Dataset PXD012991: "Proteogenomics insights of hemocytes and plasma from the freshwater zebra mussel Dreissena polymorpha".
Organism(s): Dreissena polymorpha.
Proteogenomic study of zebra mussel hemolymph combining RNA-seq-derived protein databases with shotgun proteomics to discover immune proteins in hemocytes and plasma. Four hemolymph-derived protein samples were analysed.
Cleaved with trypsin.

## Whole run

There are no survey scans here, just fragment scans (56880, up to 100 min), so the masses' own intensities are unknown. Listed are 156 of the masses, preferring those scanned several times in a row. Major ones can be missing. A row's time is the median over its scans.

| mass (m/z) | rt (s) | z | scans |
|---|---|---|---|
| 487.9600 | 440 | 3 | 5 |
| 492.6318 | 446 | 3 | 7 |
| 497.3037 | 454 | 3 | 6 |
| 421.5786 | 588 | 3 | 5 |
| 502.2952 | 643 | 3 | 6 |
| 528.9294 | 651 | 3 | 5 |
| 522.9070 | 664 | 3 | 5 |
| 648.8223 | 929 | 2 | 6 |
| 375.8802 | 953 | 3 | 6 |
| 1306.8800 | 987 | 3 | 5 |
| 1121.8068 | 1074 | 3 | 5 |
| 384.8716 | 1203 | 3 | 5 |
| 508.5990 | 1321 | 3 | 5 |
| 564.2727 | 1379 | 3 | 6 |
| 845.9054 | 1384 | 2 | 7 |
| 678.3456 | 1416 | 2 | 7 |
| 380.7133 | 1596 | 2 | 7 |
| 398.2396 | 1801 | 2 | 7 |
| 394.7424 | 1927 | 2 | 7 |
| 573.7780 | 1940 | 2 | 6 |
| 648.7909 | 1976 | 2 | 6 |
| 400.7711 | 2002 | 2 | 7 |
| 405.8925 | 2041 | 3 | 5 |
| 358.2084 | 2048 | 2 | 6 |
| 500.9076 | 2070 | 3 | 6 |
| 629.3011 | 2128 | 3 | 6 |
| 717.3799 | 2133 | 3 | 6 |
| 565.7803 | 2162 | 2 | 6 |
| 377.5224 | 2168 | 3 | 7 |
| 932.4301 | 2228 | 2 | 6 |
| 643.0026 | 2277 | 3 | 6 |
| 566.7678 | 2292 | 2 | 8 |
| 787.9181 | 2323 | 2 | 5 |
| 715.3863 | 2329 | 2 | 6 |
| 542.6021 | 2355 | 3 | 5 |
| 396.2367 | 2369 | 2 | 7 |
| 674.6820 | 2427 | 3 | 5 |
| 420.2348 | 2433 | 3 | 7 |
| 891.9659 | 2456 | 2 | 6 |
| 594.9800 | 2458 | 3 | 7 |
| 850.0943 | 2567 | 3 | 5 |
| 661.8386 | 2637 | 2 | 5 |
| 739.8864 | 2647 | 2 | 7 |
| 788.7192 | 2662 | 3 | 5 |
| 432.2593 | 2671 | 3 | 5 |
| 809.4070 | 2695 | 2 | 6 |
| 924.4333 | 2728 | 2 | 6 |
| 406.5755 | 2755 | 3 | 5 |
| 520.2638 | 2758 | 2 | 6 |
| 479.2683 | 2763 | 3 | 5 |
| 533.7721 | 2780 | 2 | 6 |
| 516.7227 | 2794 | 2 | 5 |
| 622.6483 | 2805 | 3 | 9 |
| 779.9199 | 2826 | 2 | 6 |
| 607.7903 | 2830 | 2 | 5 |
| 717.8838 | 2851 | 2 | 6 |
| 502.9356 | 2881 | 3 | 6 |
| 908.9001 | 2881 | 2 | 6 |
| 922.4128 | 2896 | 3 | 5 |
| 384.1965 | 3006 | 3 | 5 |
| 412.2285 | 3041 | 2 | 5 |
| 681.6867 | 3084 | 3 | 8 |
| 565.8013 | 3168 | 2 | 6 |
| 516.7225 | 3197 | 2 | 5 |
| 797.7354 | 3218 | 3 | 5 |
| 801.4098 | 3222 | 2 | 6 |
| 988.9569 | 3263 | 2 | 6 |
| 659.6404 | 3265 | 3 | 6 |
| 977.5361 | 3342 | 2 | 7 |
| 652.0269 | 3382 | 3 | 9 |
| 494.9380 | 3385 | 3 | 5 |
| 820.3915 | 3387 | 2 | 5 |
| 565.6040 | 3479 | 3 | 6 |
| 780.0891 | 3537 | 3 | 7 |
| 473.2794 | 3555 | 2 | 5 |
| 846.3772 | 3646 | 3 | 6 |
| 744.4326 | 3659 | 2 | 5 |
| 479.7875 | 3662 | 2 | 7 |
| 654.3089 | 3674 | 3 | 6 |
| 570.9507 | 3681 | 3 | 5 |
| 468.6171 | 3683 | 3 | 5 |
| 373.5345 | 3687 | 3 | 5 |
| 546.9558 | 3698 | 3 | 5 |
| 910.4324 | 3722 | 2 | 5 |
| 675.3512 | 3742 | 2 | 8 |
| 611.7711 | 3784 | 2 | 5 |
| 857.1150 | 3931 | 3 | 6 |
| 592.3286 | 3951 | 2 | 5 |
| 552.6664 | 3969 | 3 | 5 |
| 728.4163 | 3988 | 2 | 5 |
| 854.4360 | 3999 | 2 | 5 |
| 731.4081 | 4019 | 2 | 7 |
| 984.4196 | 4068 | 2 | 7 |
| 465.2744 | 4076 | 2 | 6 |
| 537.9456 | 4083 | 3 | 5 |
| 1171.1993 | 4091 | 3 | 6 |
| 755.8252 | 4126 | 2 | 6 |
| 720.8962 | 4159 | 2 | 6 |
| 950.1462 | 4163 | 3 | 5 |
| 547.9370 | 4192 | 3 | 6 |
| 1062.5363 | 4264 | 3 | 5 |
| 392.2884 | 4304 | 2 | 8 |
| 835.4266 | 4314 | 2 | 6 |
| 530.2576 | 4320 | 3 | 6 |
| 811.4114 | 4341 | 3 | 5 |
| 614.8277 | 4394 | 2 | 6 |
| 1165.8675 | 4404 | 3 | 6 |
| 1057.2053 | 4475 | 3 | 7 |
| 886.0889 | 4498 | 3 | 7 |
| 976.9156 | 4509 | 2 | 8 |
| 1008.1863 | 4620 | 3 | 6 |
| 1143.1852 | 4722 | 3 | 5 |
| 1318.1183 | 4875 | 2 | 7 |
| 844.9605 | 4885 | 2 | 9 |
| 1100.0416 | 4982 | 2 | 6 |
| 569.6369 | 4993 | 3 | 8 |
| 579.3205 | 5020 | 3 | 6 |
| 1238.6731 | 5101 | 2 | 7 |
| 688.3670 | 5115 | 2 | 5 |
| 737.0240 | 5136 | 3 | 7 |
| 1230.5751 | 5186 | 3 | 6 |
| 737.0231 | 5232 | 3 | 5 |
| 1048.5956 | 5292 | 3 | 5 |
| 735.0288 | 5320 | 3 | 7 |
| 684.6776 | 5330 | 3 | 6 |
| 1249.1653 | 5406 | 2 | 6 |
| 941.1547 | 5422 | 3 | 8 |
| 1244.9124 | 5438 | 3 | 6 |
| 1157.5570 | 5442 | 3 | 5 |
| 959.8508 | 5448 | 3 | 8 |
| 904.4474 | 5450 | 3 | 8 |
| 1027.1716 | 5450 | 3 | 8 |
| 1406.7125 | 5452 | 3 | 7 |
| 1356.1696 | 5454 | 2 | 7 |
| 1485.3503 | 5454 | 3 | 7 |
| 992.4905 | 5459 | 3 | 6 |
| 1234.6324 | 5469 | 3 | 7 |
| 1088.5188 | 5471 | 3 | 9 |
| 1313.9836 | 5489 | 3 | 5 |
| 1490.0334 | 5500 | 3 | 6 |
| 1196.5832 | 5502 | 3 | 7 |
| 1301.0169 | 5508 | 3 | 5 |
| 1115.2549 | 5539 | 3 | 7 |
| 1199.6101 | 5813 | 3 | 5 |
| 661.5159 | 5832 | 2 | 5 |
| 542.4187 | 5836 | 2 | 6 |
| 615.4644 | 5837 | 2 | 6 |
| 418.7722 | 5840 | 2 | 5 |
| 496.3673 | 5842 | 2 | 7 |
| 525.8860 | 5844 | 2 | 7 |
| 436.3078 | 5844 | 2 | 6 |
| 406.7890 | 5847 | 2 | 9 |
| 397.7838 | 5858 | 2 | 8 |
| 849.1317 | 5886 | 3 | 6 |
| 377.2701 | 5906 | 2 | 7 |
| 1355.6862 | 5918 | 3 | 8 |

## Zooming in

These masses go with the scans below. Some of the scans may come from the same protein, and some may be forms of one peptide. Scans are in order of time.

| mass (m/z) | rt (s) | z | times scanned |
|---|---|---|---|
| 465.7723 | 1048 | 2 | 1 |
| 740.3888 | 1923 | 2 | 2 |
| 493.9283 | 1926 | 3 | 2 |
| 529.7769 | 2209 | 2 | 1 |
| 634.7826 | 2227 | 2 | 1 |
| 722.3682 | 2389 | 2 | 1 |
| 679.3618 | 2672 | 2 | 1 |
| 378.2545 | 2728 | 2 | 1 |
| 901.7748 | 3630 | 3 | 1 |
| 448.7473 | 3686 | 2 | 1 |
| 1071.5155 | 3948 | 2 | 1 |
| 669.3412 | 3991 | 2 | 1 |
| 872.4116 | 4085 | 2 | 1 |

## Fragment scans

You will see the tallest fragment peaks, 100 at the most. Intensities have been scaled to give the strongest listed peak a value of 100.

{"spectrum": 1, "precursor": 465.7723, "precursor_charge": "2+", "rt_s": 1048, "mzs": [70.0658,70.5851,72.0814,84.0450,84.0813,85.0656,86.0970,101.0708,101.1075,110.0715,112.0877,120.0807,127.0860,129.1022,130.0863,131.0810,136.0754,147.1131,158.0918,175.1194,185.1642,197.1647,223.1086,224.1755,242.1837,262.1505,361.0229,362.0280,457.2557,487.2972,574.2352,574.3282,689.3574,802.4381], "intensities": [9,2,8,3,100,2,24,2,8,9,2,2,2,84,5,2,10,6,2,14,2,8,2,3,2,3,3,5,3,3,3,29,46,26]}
Peptide matches:
  KLDSAQIR (prob. 99%)
From: cGMP-dependent protein kinase (DPMN_026545, A0A9D4LT55)
Peak assignments: {"imm. Q-NH3": 84.05, "imm. K-NH3": 84.08, "imm. L/I": 86.10, "imm. Q": 101.07, "a1": 101.11, "imm. R-NH3": 112.09, "y1-NH3": 158.09, "y1": 175.12, "b2-H2O": 224.18, "b2": 242.18, "parent-NH3++": 457.26, "y4": 487.30, "y5": 574.33, "y6": 689.36, "y7": 802.44}

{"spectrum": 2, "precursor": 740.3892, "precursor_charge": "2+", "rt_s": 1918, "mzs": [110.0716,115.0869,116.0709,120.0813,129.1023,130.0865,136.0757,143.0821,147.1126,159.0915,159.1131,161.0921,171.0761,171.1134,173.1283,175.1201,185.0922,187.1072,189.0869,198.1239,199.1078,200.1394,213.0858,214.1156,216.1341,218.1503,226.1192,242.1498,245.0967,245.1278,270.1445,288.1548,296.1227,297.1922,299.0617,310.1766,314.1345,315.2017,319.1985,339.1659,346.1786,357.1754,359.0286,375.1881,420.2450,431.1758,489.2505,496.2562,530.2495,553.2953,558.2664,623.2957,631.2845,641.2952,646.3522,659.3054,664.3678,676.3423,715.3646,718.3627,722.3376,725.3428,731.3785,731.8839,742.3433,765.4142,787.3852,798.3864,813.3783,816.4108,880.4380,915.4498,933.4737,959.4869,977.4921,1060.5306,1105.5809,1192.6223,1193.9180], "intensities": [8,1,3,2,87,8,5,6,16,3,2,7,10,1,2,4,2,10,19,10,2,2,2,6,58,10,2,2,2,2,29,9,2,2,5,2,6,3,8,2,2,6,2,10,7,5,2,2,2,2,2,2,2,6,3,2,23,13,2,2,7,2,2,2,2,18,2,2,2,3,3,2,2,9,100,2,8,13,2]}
Peptide matches:
  STVSKPDTPFTTAK (prob. 99%)
From: Peptidyl-prolyl cis-trans isomerase (DPMN_174275, A0A9D4E4F8)
Peak assignments: {"imm. F": 120.08, "y1-H2O": 129.10, "y1-NH3": 130.09, "y1": 147.11, "internal VS-CO": 159.11, "a2": 161.09, "b2-H2O": 171.08, "internal TP-CO": 171.11, "internal PD-CO": 185.09, "internal VS": 187.11, "b2": 189.09, "internal SK-H2O": 198.12, "internal TP": 199.11, "y2-H2O": 200.14, "internal PD": 213.09, "internal SK": 216.13, "y2": 218.15, "internal PF": 245.13, "b3-H2O": 270.14, "b3": 288.15, "internal PDT-H2O": 296.12, "internal VSK-H2O": 297.19, "internal PDT": 314.13, "internal VSK": 315.20, "y3": 319.20, "internal TPF": 346.18, "b4-H2O": 357.18, "b4": 375.19, "y4": 420.25, "y9++": 489.25, "y10++": 553.30, "b12-NH3++": 623.30, "y12++": 646.35, "internal PDTPFT": 659.31, "y6": 664.37, "b7": 715.36, "parent-H2O++": 731.38, "parent-NH3++": 731.88, "y7": 765.41, "b8": 816.41, "y8": 880.44, "y9-H2O": 959.49, "y9": 977.49, "b10": 1060.53, "y10": 1105.58, "y11": 1192.62}

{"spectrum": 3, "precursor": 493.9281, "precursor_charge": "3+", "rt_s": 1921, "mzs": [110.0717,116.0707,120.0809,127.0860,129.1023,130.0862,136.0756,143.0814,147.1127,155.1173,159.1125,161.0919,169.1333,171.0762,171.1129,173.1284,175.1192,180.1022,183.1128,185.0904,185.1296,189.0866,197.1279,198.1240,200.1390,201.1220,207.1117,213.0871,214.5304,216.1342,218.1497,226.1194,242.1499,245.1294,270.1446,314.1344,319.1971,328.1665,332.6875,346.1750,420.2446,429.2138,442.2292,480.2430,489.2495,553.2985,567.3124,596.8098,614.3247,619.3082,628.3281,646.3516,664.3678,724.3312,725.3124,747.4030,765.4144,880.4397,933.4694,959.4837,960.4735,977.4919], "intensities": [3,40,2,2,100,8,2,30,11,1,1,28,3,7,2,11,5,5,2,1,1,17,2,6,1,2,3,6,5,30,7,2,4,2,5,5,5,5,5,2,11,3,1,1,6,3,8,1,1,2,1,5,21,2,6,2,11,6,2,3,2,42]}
The same neutral mass as scan 2, in a different charge state and at about the same time. Recurring here: scan 2's y4, y6, y7, y8, y9, y9++, y10++ and y12++.
Peptide matches:
  STVSKPDTPFTTAK (prob. 99%)
From: Peptidyl-prolyl cis-trans isomerase (DPMN_174275, A0A9D4E4F8)
Peak assignments: {"imm. F": 120.08, "y1-H2O": 129.10, "y1-NH3": 130.09, "y1": 147.11, "a2": 161.09, "b2-H2O": 171.08, "internal PD-CO": 185.09, "b2": 189.09, "internal SK-H2O": 198.12, "y2-H2O": 200.14, "y2-NH3": 201.12, "internal PD": 213.09, "internal SK": 216.13, "y2": 218.15, "internal PF": 245.13, "b3-H2O": 270.14, "internal PDT": 314.13, "y3": 319.20, "internal TPF-H2O": 328.17, "y6++": 332.69, "internal TPF": 346.18, "y4": 420.24, "internal KPDT": 442.23, "y9-H2O++": 480.24, "y9++": 489.25, "y10++": 553.30, "y5": 567.31, "y11++": 596.81, "y12++": 646.35, "y6": 664.37, "y7-H2O": 747.40, "y7": 765.41, "y8": 880.44, "y9-H2O": 959.48, "y9-NH3": 960.47, "y9": 977.49}

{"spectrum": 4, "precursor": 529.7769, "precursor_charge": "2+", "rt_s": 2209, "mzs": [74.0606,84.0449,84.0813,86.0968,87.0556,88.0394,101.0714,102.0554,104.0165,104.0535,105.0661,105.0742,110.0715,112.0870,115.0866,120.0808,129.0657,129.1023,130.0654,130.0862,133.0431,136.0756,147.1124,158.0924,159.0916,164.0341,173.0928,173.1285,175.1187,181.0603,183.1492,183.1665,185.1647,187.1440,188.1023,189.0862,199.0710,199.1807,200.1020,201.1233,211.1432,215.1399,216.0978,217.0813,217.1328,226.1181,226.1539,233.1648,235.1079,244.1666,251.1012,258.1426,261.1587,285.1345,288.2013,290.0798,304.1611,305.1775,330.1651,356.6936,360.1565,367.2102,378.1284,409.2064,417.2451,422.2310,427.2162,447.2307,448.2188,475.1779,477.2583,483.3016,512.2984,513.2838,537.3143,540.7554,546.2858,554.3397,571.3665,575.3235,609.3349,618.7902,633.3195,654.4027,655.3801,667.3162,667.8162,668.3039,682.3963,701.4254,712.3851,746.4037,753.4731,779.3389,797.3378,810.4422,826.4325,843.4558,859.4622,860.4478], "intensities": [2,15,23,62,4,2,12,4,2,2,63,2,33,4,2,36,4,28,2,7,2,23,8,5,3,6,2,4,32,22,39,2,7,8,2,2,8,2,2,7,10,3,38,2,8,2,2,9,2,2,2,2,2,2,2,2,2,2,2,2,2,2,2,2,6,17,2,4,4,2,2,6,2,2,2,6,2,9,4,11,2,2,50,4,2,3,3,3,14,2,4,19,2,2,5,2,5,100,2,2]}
Peptide matches:
  SQPISELER (prob. 99%)
From: Dipeptidyl peptidase 3 (DPMN_086530, A0A9D4QVA4)
Peak assignments: {"imm. E-H2O": 84.04, "imm. L/I": 86.10, "imm. Q": 101.07, "imm. E": 102.06, "imm. R-NH3": 112.09, "y1-NH3": 158.09, "y1": 175.12, "a2": 188.10, "b2-NH3": 199.07, "b2": 216.10, "y2": 304.16, "internal ISE": 330.17, "b4-NH3": 409.21, "y3": 417.25, "y7++": 422.23, "internal PISE": 427.22, "y8-H2O++": 477.26, "y4": 546.29, "y5": 633.32, "y6": 746.40, "y7-NH3": 826.43, "y7": 843.46}

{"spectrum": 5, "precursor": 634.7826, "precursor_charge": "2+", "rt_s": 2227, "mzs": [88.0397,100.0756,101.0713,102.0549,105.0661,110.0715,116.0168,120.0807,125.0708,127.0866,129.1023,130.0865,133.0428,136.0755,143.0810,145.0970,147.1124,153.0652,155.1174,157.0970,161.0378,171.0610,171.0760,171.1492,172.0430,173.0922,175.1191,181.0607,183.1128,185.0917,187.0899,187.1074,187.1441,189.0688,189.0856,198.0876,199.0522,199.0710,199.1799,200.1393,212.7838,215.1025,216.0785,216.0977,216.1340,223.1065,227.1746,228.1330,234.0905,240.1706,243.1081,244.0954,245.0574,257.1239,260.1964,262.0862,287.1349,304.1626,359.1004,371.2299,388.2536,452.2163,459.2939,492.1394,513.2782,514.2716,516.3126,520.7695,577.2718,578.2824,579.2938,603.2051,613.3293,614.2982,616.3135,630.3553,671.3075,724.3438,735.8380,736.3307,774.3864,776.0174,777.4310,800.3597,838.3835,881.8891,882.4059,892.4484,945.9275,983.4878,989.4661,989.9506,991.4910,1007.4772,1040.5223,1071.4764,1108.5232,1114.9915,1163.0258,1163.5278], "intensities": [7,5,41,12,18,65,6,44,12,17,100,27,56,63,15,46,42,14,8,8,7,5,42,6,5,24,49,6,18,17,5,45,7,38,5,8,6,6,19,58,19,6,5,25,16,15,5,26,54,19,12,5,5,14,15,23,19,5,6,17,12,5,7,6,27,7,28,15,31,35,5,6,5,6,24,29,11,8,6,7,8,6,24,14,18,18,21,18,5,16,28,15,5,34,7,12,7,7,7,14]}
Peptide matches:
  C(+57.02)TDDFNGAQLK (prob. 99%)
From: AAA+ ATPase domain-containing protein (DPMN_110236, A0A9D4KC81)
Peak assignments: {"imm. D": 88.04, "imm. Q": 101.07, "imm. F": 120.08, "y1-H2O": 129.10, "y1-NH3": 130.09, "a1": 133.04, "y1": 147.11, "a2": 234.09, "internal NGA": 243.11, "internal GAQ": 257.12, "y2": 260.20, "b2": 262.09, "b3-H2O": 359.10, "y3-NH3": 371.23, "y3": 388.25, "y4": 459.29, "b4": 492.14, "y5": 516.31, "y6-NH3": 613.33, "y6": 630.36, "y7": 777.43, "y8": 892.45, "y9-H2O": 989.47, "y9": 1007.48, "y10": 1108.52}

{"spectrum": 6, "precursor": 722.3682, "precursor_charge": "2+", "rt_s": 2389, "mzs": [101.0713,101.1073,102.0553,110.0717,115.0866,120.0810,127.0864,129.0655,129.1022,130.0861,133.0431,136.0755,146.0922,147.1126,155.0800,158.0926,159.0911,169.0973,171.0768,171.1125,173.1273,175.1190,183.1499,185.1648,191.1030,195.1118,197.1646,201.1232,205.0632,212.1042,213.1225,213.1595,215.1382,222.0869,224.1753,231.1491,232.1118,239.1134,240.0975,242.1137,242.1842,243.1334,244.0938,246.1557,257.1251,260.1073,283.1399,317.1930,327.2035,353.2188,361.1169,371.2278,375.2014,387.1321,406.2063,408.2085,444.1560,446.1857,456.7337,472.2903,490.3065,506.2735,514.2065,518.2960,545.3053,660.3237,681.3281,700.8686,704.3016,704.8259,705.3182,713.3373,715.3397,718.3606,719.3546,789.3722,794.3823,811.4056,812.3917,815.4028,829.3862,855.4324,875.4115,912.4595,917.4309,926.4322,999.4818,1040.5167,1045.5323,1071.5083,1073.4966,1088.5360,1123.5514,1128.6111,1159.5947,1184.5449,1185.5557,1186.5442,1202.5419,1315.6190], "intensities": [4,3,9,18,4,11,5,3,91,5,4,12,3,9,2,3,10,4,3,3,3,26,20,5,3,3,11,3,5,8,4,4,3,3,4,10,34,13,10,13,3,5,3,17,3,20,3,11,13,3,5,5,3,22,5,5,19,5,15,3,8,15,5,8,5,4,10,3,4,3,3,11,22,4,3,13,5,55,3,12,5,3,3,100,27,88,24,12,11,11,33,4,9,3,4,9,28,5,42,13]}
Peptide matches:
  KIEFPNPNEEAR (prob. 99%)
From: AAA+ ATPase domain-containing protein (DPMN_110236, A0A9D4KC81)
Peak assignments: {"a1": 101.11, "imm. E": 102.06, "imm. F": 120.08, "y1-NH3": 158.09, "y1": 175.12, "b2-H2O": 224.18, "b2": 242.18, "y2": 246.16, "b3-H2O": 353.22, "b3": 371.23, "y3": 375.20, "b4": 518.30, "y6": 715.34, "y7": 829.39, "y8": 926.43, "y9": 1073.50, "y10-H2O": 1184.54, "y10": 1202.54, "y11": 1315.62}

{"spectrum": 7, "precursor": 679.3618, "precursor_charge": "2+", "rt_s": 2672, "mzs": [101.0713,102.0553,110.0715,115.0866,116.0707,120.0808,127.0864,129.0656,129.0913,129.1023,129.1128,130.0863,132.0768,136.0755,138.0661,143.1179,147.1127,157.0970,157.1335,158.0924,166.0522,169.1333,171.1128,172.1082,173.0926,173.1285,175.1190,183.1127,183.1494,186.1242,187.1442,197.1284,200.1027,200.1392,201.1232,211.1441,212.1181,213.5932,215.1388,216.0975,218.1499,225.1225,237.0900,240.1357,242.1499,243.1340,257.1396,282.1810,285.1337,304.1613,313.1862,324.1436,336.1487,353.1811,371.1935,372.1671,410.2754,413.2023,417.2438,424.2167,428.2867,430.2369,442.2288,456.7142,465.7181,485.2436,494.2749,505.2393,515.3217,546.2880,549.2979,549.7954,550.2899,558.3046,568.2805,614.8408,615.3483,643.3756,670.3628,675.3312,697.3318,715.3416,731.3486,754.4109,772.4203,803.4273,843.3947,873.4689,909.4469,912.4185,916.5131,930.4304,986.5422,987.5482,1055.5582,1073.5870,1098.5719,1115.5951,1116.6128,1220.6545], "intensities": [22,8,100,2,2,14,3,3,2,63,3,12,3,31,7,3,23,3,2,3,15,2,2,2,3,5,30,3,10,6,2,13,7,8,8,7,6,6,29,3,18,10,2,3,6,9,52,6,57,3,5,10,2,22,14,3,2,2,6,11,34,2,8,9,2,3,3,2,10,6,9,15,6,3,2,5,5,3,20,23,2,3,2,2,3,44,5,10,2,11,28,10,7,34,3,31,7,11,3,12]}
Peptide matches:
  HFSLTEQSPLAK (prob. 99%)
From: Homogentisate 1,2-dioxygenase C-terminal domain-containing protein (DPMN_052067, A0A9D4CJ10)
Peak assignments: {"imm. Q": 101.07, "imm. E": 102.06, "imm. H": 110.07, "imm. F": 120.08, "y1-H2O": 129.10, "y1-NH3": 130.09, "y1": 147.11, "internal PL-CO": 183.15, "internal LT-CO": 187.14, "internal LT-H2O": 197.13, "y2-H2O": 200.14, "y2-NH3": 201.12, "internal PL": 211.14, "internal LT": 215.14, "internal QS": 216.10, "y2": 218.15, "a2": 257.14, "internal PLA": 282.18, "b2": 285.13, "y6-H2O++": 313.19, "b3": 372.17, "y4-H2O": 410.28, "b7-H2O++": 413.20, "y4": 428.29, "b8-H2O++": 456.71, "b8++": 465.72, "b4": 485.24, "b9-H2O++": 505.24, "y5": 515.32, "b5-H2O": 568.28, "y6": 643.38, "parent-H2O++": 670.36, "b6-H2O": 697.33, "b6": 715.34, "y7-H2O": 754.41, "y7": 772.42, "b7": 843.39, "y8": 873.47, "b8-H2O": 912.42, "b8": 930.43, "y9": 986.54, "y10-H2O": 1055.56, "y10": 1073.59, "y11": 1220.65}

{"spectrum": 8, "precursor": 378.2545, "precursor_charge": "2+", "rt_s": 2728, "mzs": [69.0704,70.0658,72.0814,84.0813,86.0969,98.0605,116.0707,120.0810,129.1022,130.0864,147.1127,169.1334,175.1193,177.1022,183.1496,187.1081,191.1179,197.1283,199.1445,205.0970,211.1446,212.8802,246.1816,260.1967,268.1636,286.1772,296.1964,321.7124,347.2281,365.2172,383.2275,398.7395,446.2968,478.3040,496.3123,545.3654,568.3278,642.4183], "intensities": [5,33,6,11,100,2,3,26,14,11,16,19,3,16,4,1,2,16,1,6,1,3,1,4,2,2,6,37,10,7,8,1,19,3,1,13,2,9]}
Peptide matches:
  IPVVSIK (prob. 98%)
From: PH domain-containing protein (DPMN_018331, A0A9D4NI70)
Peak assignments: {"imm. P": 70.07, "imm. V": 72.08, "imm. K-NH3": 84.08, "imm. L/I": 86.10, "y1-H2O": 129.10, "y1-NH3": 130.09, "y1": 147.11, "internal PV-CO": 169.13, "a2": 183.15, "internal VS": 187.11, "internal PV": 197.13, "internal VV": 199.14, "b2": 211.14, "y2": 260.20, "internal VVS-H2O": 268.16, "internal VVS": 286.18, "internal PVV": 296.20, "y6++": 321.71, "y3": 347.23, "internal PVVS": 383.23, "y4": 446.30, "b5-H2O": 478.30, "b5": 496.31, "y5": 545.37, "y6": 642.42}

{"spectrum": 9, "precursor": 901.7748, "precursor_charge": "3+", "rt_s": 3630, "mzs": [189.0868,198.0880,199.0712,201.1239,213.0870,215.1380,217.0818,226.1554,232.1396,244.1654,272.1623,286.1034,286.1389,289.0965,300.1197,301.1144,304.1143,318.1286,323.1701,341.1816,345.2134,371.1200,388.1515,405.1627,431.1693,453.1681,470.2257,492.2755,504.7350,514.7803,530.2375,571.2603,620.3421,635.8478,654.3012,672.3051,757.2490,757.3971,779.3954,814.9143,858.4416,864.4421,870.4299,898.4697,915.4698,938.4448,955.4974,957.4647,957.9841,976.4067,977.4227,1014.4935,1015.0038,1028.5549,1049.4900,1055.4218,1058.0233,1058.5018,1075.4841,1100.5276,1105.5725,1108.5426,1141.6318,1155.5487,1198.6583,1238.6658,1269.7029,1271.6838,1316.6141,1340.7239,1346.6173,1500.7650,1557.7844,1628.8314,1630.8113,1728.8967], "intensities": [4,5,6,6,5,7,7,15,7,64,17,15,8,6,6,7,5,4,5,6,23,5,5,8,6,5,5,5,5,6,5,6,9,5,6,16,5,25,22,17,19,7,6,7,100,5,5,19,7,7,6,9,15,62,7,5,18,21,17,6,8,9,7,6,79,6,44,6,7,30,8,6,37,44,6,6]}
Peptide matches:
  LASSETSNGEVAGC(+57.02)AAGLLGTHQFTPK (prob. 99%)
From: Dipeptidyl peptidase 3 (DPMN_086530, A0A9D4QVA4)
Peak assignments: {"internal TS": 189.09, "internal SE-H2O": 199.07, "internal SE": 217.08, "y2-H2O": 226.16, "y2": 244.17, "b3": 272.16, "internal SSE-H2O": 286.10, "internal GEV": 286.14, "internal AGC(+57.02)": 289.10, "internal SET-H2O": 300.12, "internal NGE": 301.11, "internal SSE": 304.11, "internal SET": 318.13, "b4-H2O": 341.18, "y3": 345.21, "internal SSET": 405.16, "b5-H2O": 470.23, "y4": 492.28, "y9++": 514.78, "y5": 620.34, "y6": 757.40, "y15++": 779.40, "y16++": 814.91, "y7": 858.44, "y17++": 864.44, "y8": 915.47, "y19++": 957.46, "b10": 976.41, "y20++": 1014.49, "y20++ iso1": 1015.00, "y9": 1028.55, "y21-NH3++": 1049.49, "y21++": 1058.02, "b11": 1075.48, "y22++": 1108.54, "y10": 1141.63, "y11": 1198.66, "y12": 1269.70, "y13": 1340.72, "y14": 1500.77, "y15": 1557.78, "y16": 1628.83}

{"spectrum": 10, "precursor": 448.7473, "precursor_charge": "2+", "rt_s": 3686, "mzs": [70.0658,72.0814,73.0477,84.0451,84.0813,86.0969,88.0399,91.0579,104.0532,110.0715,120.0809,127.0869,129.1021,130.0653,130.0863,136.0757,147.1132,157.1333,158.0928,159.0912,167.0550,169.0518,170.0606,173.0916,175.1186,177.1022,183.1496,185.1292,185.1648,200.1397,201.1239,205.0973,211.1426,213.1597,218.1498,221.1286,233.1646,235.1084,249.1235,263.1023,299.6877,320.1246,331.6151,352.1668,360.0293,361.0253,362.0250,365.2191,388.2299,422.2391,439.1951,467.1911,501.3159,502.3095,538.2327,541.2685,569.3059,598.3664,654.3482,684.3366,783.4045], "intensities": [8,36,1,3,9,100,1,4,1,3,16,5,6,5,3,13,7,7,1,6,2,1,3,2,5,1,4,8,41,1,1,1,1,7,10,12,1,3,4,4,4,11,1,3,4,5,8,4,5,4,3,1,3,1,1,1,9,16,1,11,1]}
Peptide matches:
  LVDFGFAK (prob. 99%)
From: cGMP-dependent protein kinase (DPMN_026545, A0A9D4LT55)
Peak assignments: {"imm. V": 72.08, "imm. K-NH3": 84.08, "imm. L/I": 86.10, "imm. D": 88.04, "imm. F": 120.08, "y1-H2O": 129.10, "y1-NH3": 130.09, "y1": 147.11, "internal FG-CO": 177.10, "a2": 185.16, "y2-H2O": 200.14, "y2-NH3": 201.12, "internal FG": 205.10, "b2": 213.16, "y2": 218.15, "internal DF-CO": 235.11, "internal DF": 263.10, "internal DFG": 320.12, "internal FGF": 352.17, "y3": 365.22, "y4": 422.24, "internal DFGF": 467.19, "y5": 569.31, "y6": 684.34, "y7": 783.40}

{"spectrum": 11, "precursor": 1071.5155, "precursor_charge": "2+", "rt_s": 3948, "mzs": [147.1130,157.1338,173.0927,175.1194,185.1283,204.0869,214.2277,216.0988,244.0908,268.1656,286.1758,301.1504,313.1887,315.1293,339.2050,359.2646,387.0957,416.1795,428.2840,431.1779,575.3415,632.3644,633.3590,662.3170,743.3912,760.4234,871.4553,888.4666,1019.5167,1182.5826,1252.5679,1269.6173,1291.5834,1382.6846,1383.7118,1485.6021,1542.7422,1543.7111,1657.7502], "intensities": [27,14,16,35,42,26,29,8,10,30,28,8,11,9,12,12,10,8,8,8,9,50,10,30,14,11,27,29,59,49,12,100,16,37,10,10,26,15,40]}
Peptide matches:
  IATAQDC(+57.02)LSYMQQGSELVK (prob. 99%)
From: PH domain-containing protein (DPMN_018331, A0A9D4NI70)
Peak assignments: {"y1": 147.11, "a2": 157.13, "internal AT": 173.09, "b2": 185.13, "internal QD-CO": 216.10, "internal QD": 244.09, "b3-H2O": 268.17, "b3": 286.18, "internal TAQ": 301.15, "internal AQD": 315.13, "b4-H2O": 339.21, "y3": 359.26, "internal TAQD": 416.18, "y5": 575.34, "y6": 632.36, "y7-NH3": 743.39, "y7": 760.42, "y8-NH3": 871.46, "y8": 888.47, "y9": 1019.52, "y10": 1182.58, "y11-NH3": 1252.57, "y11": 1269.62, "y12": 1382.68, "y13": 1542.74, "y14": 1657.75}

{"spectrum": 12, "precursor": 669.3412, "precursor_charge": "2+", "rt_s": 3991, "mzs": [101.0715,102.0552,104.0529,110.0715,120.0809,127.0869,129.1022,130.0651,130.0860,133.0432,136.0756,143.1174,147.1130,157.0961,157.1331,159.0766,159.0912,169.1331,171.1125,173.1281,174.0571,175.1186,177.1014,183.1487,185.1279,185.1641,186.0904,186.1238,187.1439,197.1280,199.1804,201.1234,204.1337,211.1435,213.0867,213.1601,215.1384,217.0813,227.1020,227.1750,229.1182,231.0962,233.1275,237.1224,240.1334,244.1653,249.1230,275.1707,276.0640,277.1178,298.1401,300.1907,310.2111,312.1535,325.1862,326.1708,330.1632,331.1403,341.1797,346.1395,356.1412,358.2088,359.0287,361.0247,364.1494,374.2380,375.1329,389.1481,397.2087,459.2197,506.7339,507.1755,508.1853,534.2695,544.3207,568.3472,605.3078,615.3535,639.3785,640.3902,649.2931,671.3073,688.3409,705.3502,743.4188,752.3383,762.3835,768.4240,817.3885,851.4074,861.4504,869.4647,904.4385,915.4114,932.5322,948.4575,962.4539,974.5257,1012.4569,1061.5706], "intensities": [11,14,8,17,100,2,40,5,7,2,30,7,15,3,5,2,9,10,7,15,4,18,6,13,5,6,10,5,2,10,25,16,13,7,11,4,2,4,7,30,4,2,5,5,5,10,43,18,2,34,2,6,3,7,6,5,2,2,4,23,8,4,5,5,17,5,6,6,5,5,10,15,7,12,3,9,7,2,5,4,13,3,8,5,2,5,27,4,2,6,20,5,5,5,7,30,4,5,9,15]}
Peptide matches:
  FESLVLDC(+71.04)VGGK (prob. 70%)
  something unlisted (prob. 30%)
From: Dipeptidyl peptidase 3 (DPMN_086530, A0A9D4QVA4), if the peptide is right
Peak assignments: {"imm. E": 102.06, "imm. F": 120.08, "y1-H2O": 129.10, "y1-NH3": 130.09, "y1": 147.11, "y2-H2O": 186.12, "y2": 204.13, "a2": 249.12, "b2": 277.12, "internal SLV": 300.19, "internal ESL-H2O": 312.15, "internal ESL": 330.16, "internal C(+71.04)VG": 331.14, "b3-H2O": 346.14, "b3": 364.15, "internal DC(+71.04)V": 389.15, "b4-H2O": 459.22, "y5": 534.27, "y6": 649.29, "y7": 762.38, "y8": 861.45, "y9": 974.53, "y10": 1061.57}

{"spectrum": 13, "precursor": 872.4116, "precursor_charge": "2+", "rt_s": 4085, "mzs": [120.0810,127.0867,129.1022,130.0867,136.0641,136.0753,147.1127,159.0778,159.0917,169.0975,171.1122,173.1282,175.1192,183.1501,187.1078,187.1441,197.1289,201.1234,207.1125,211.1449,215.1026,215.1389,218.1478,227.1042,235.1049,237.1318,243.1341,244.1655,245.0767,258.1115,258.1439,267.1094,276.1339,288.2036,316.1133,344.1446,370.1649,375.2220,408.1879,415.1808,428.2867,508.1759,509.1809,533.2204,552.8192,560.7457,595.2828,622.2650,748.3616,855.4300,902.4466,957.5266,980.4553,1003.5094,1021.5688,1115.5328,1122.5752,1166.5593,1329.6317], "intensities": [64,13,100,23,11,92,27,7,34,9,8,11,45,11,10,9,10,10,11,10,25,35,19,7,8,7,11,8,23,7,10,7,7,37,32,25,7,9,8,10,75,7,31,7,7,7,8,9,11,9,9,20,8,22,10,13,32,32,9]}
Peptide matches:
  VDEAYYTC(+57.02)WQPLAK (prob. 90%)
From: Homogentisate 1,2-dioxygenase C-terminal domain-containing protein (DPMN_052067, A0A9D4CJ10)
Peak assignments: {"y1-H2O": 129.10, "y1-NH3": 130.09, "imm. Y": 136.08, "y1": 147.11, "imm. W": 159.09, "a2": 187.11, "y2-NH3": 201.12, "b2": 215.10, "y2": 218.15, "internal DEA": 316.11, "b3": 344.14, "b4": 415.18, "y4": 428.29, "y7": 902.45, "y8": 1003.51, "y9": 1166.56, "y10": 1329.63}

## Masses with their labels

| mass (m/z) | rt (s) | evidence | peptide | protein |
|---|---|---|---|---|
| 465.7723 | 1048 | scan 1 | KLDSAQIR | cGMP-dependent protein kinase (A0A9D4LT55) |
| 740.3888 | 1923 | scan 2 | STVSKPDTPFTTAK | Peptidyl-prolyl cis-trans isomerase (A0A9D4E4F8) |
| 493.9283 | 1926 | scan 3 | STVSKPDTPFTTAK | Peptidyl-prolyl cis-trans isomerase (A0A9D4E4F8) |
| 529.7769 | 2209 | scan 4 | SQPISELER | Dipeptidyl peptidase 3 (A0A9D4QVA4) |
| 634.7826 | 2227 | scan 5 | C(+57.02)TDDFNGAQLK | AAA+ ATPase domain-containing protein (A0A9D4KC81) |
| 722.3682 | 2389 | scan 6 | KIEFPNPNEEAR | AAA+ ATPase domain-containing protein (A0A9D4KC81) |
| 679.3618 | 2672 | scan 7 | HFSLTEQSPLAK | Homogentisate 1,2-dioxygenase C-terminal domain-containing protein (A0A9D4CJ10) |
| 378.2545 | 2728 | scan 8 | IPVVSIK | PH domain-containing protein (A0A9D4NI70) |
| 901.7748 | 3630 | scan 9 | LASSETSNGEVAGC(+57.02)AAGLLGTHQFTPK | Dipeptidyl peptidase 3 (A0A9D4QVA4) |
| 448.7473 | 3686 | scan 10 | LVDFGFAK | cGMP-dependent protein kinase (A0A9D4LT55) |
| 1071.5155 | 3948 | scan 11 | IATAQDC(+57.02)LSYMQQGSELVK | PH domain-containing protein (A0A9D4NI70) |
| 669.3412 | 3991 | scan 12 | FESLVLDC(+71.04)VGGK (uncertain) | Dipeptidyl peptidase 3 (A0A9D4QVA4), if the peptide is right |
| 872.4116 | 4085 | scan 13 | VDEAYYTC(+57.02)WQPLAK | Homogentisate 1,2-dioxygenase C-terminal domain-containing protein (A0A9D4CJ10) |

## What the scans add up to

- Scans 1 and 10: 2 peptides of cGMP-dependent protein kinase (DPMN_026545, A0A9D4LT55). These scans cover residues 197-204 and 607-614 of its 777 residues.
- Scans 4 and 9: 2 peptides of Dipeptidyl peptidase 3 (DPMN_086530, A0A9D4QVA4). These scans cover residues 91-99 and 236-262 of its 459 residues. Scan 12 may belong here too.
- Scans 5 and 6: 2 peptides of AAA+ ATPase domain-containing protein (DPMN_110236, A0A9D4KC81). These scans cover residues 146-157 and 182-192 of its 234 residues.
- Scans 7 and 13: 2 peptides of Homogentisate 1,2-dioxygenase C-terminal domain-containing protein (DPMN_052067, A0A9D4CJ10). These scans cover residues 19-44 of its 65 residues.
- Scans 8 and 11: 2 peptides of PH domain-containing protein (DPMN_018331, A0A9D4NI70). These scans cover residues 86-104 and 139-145 of its 228 residues.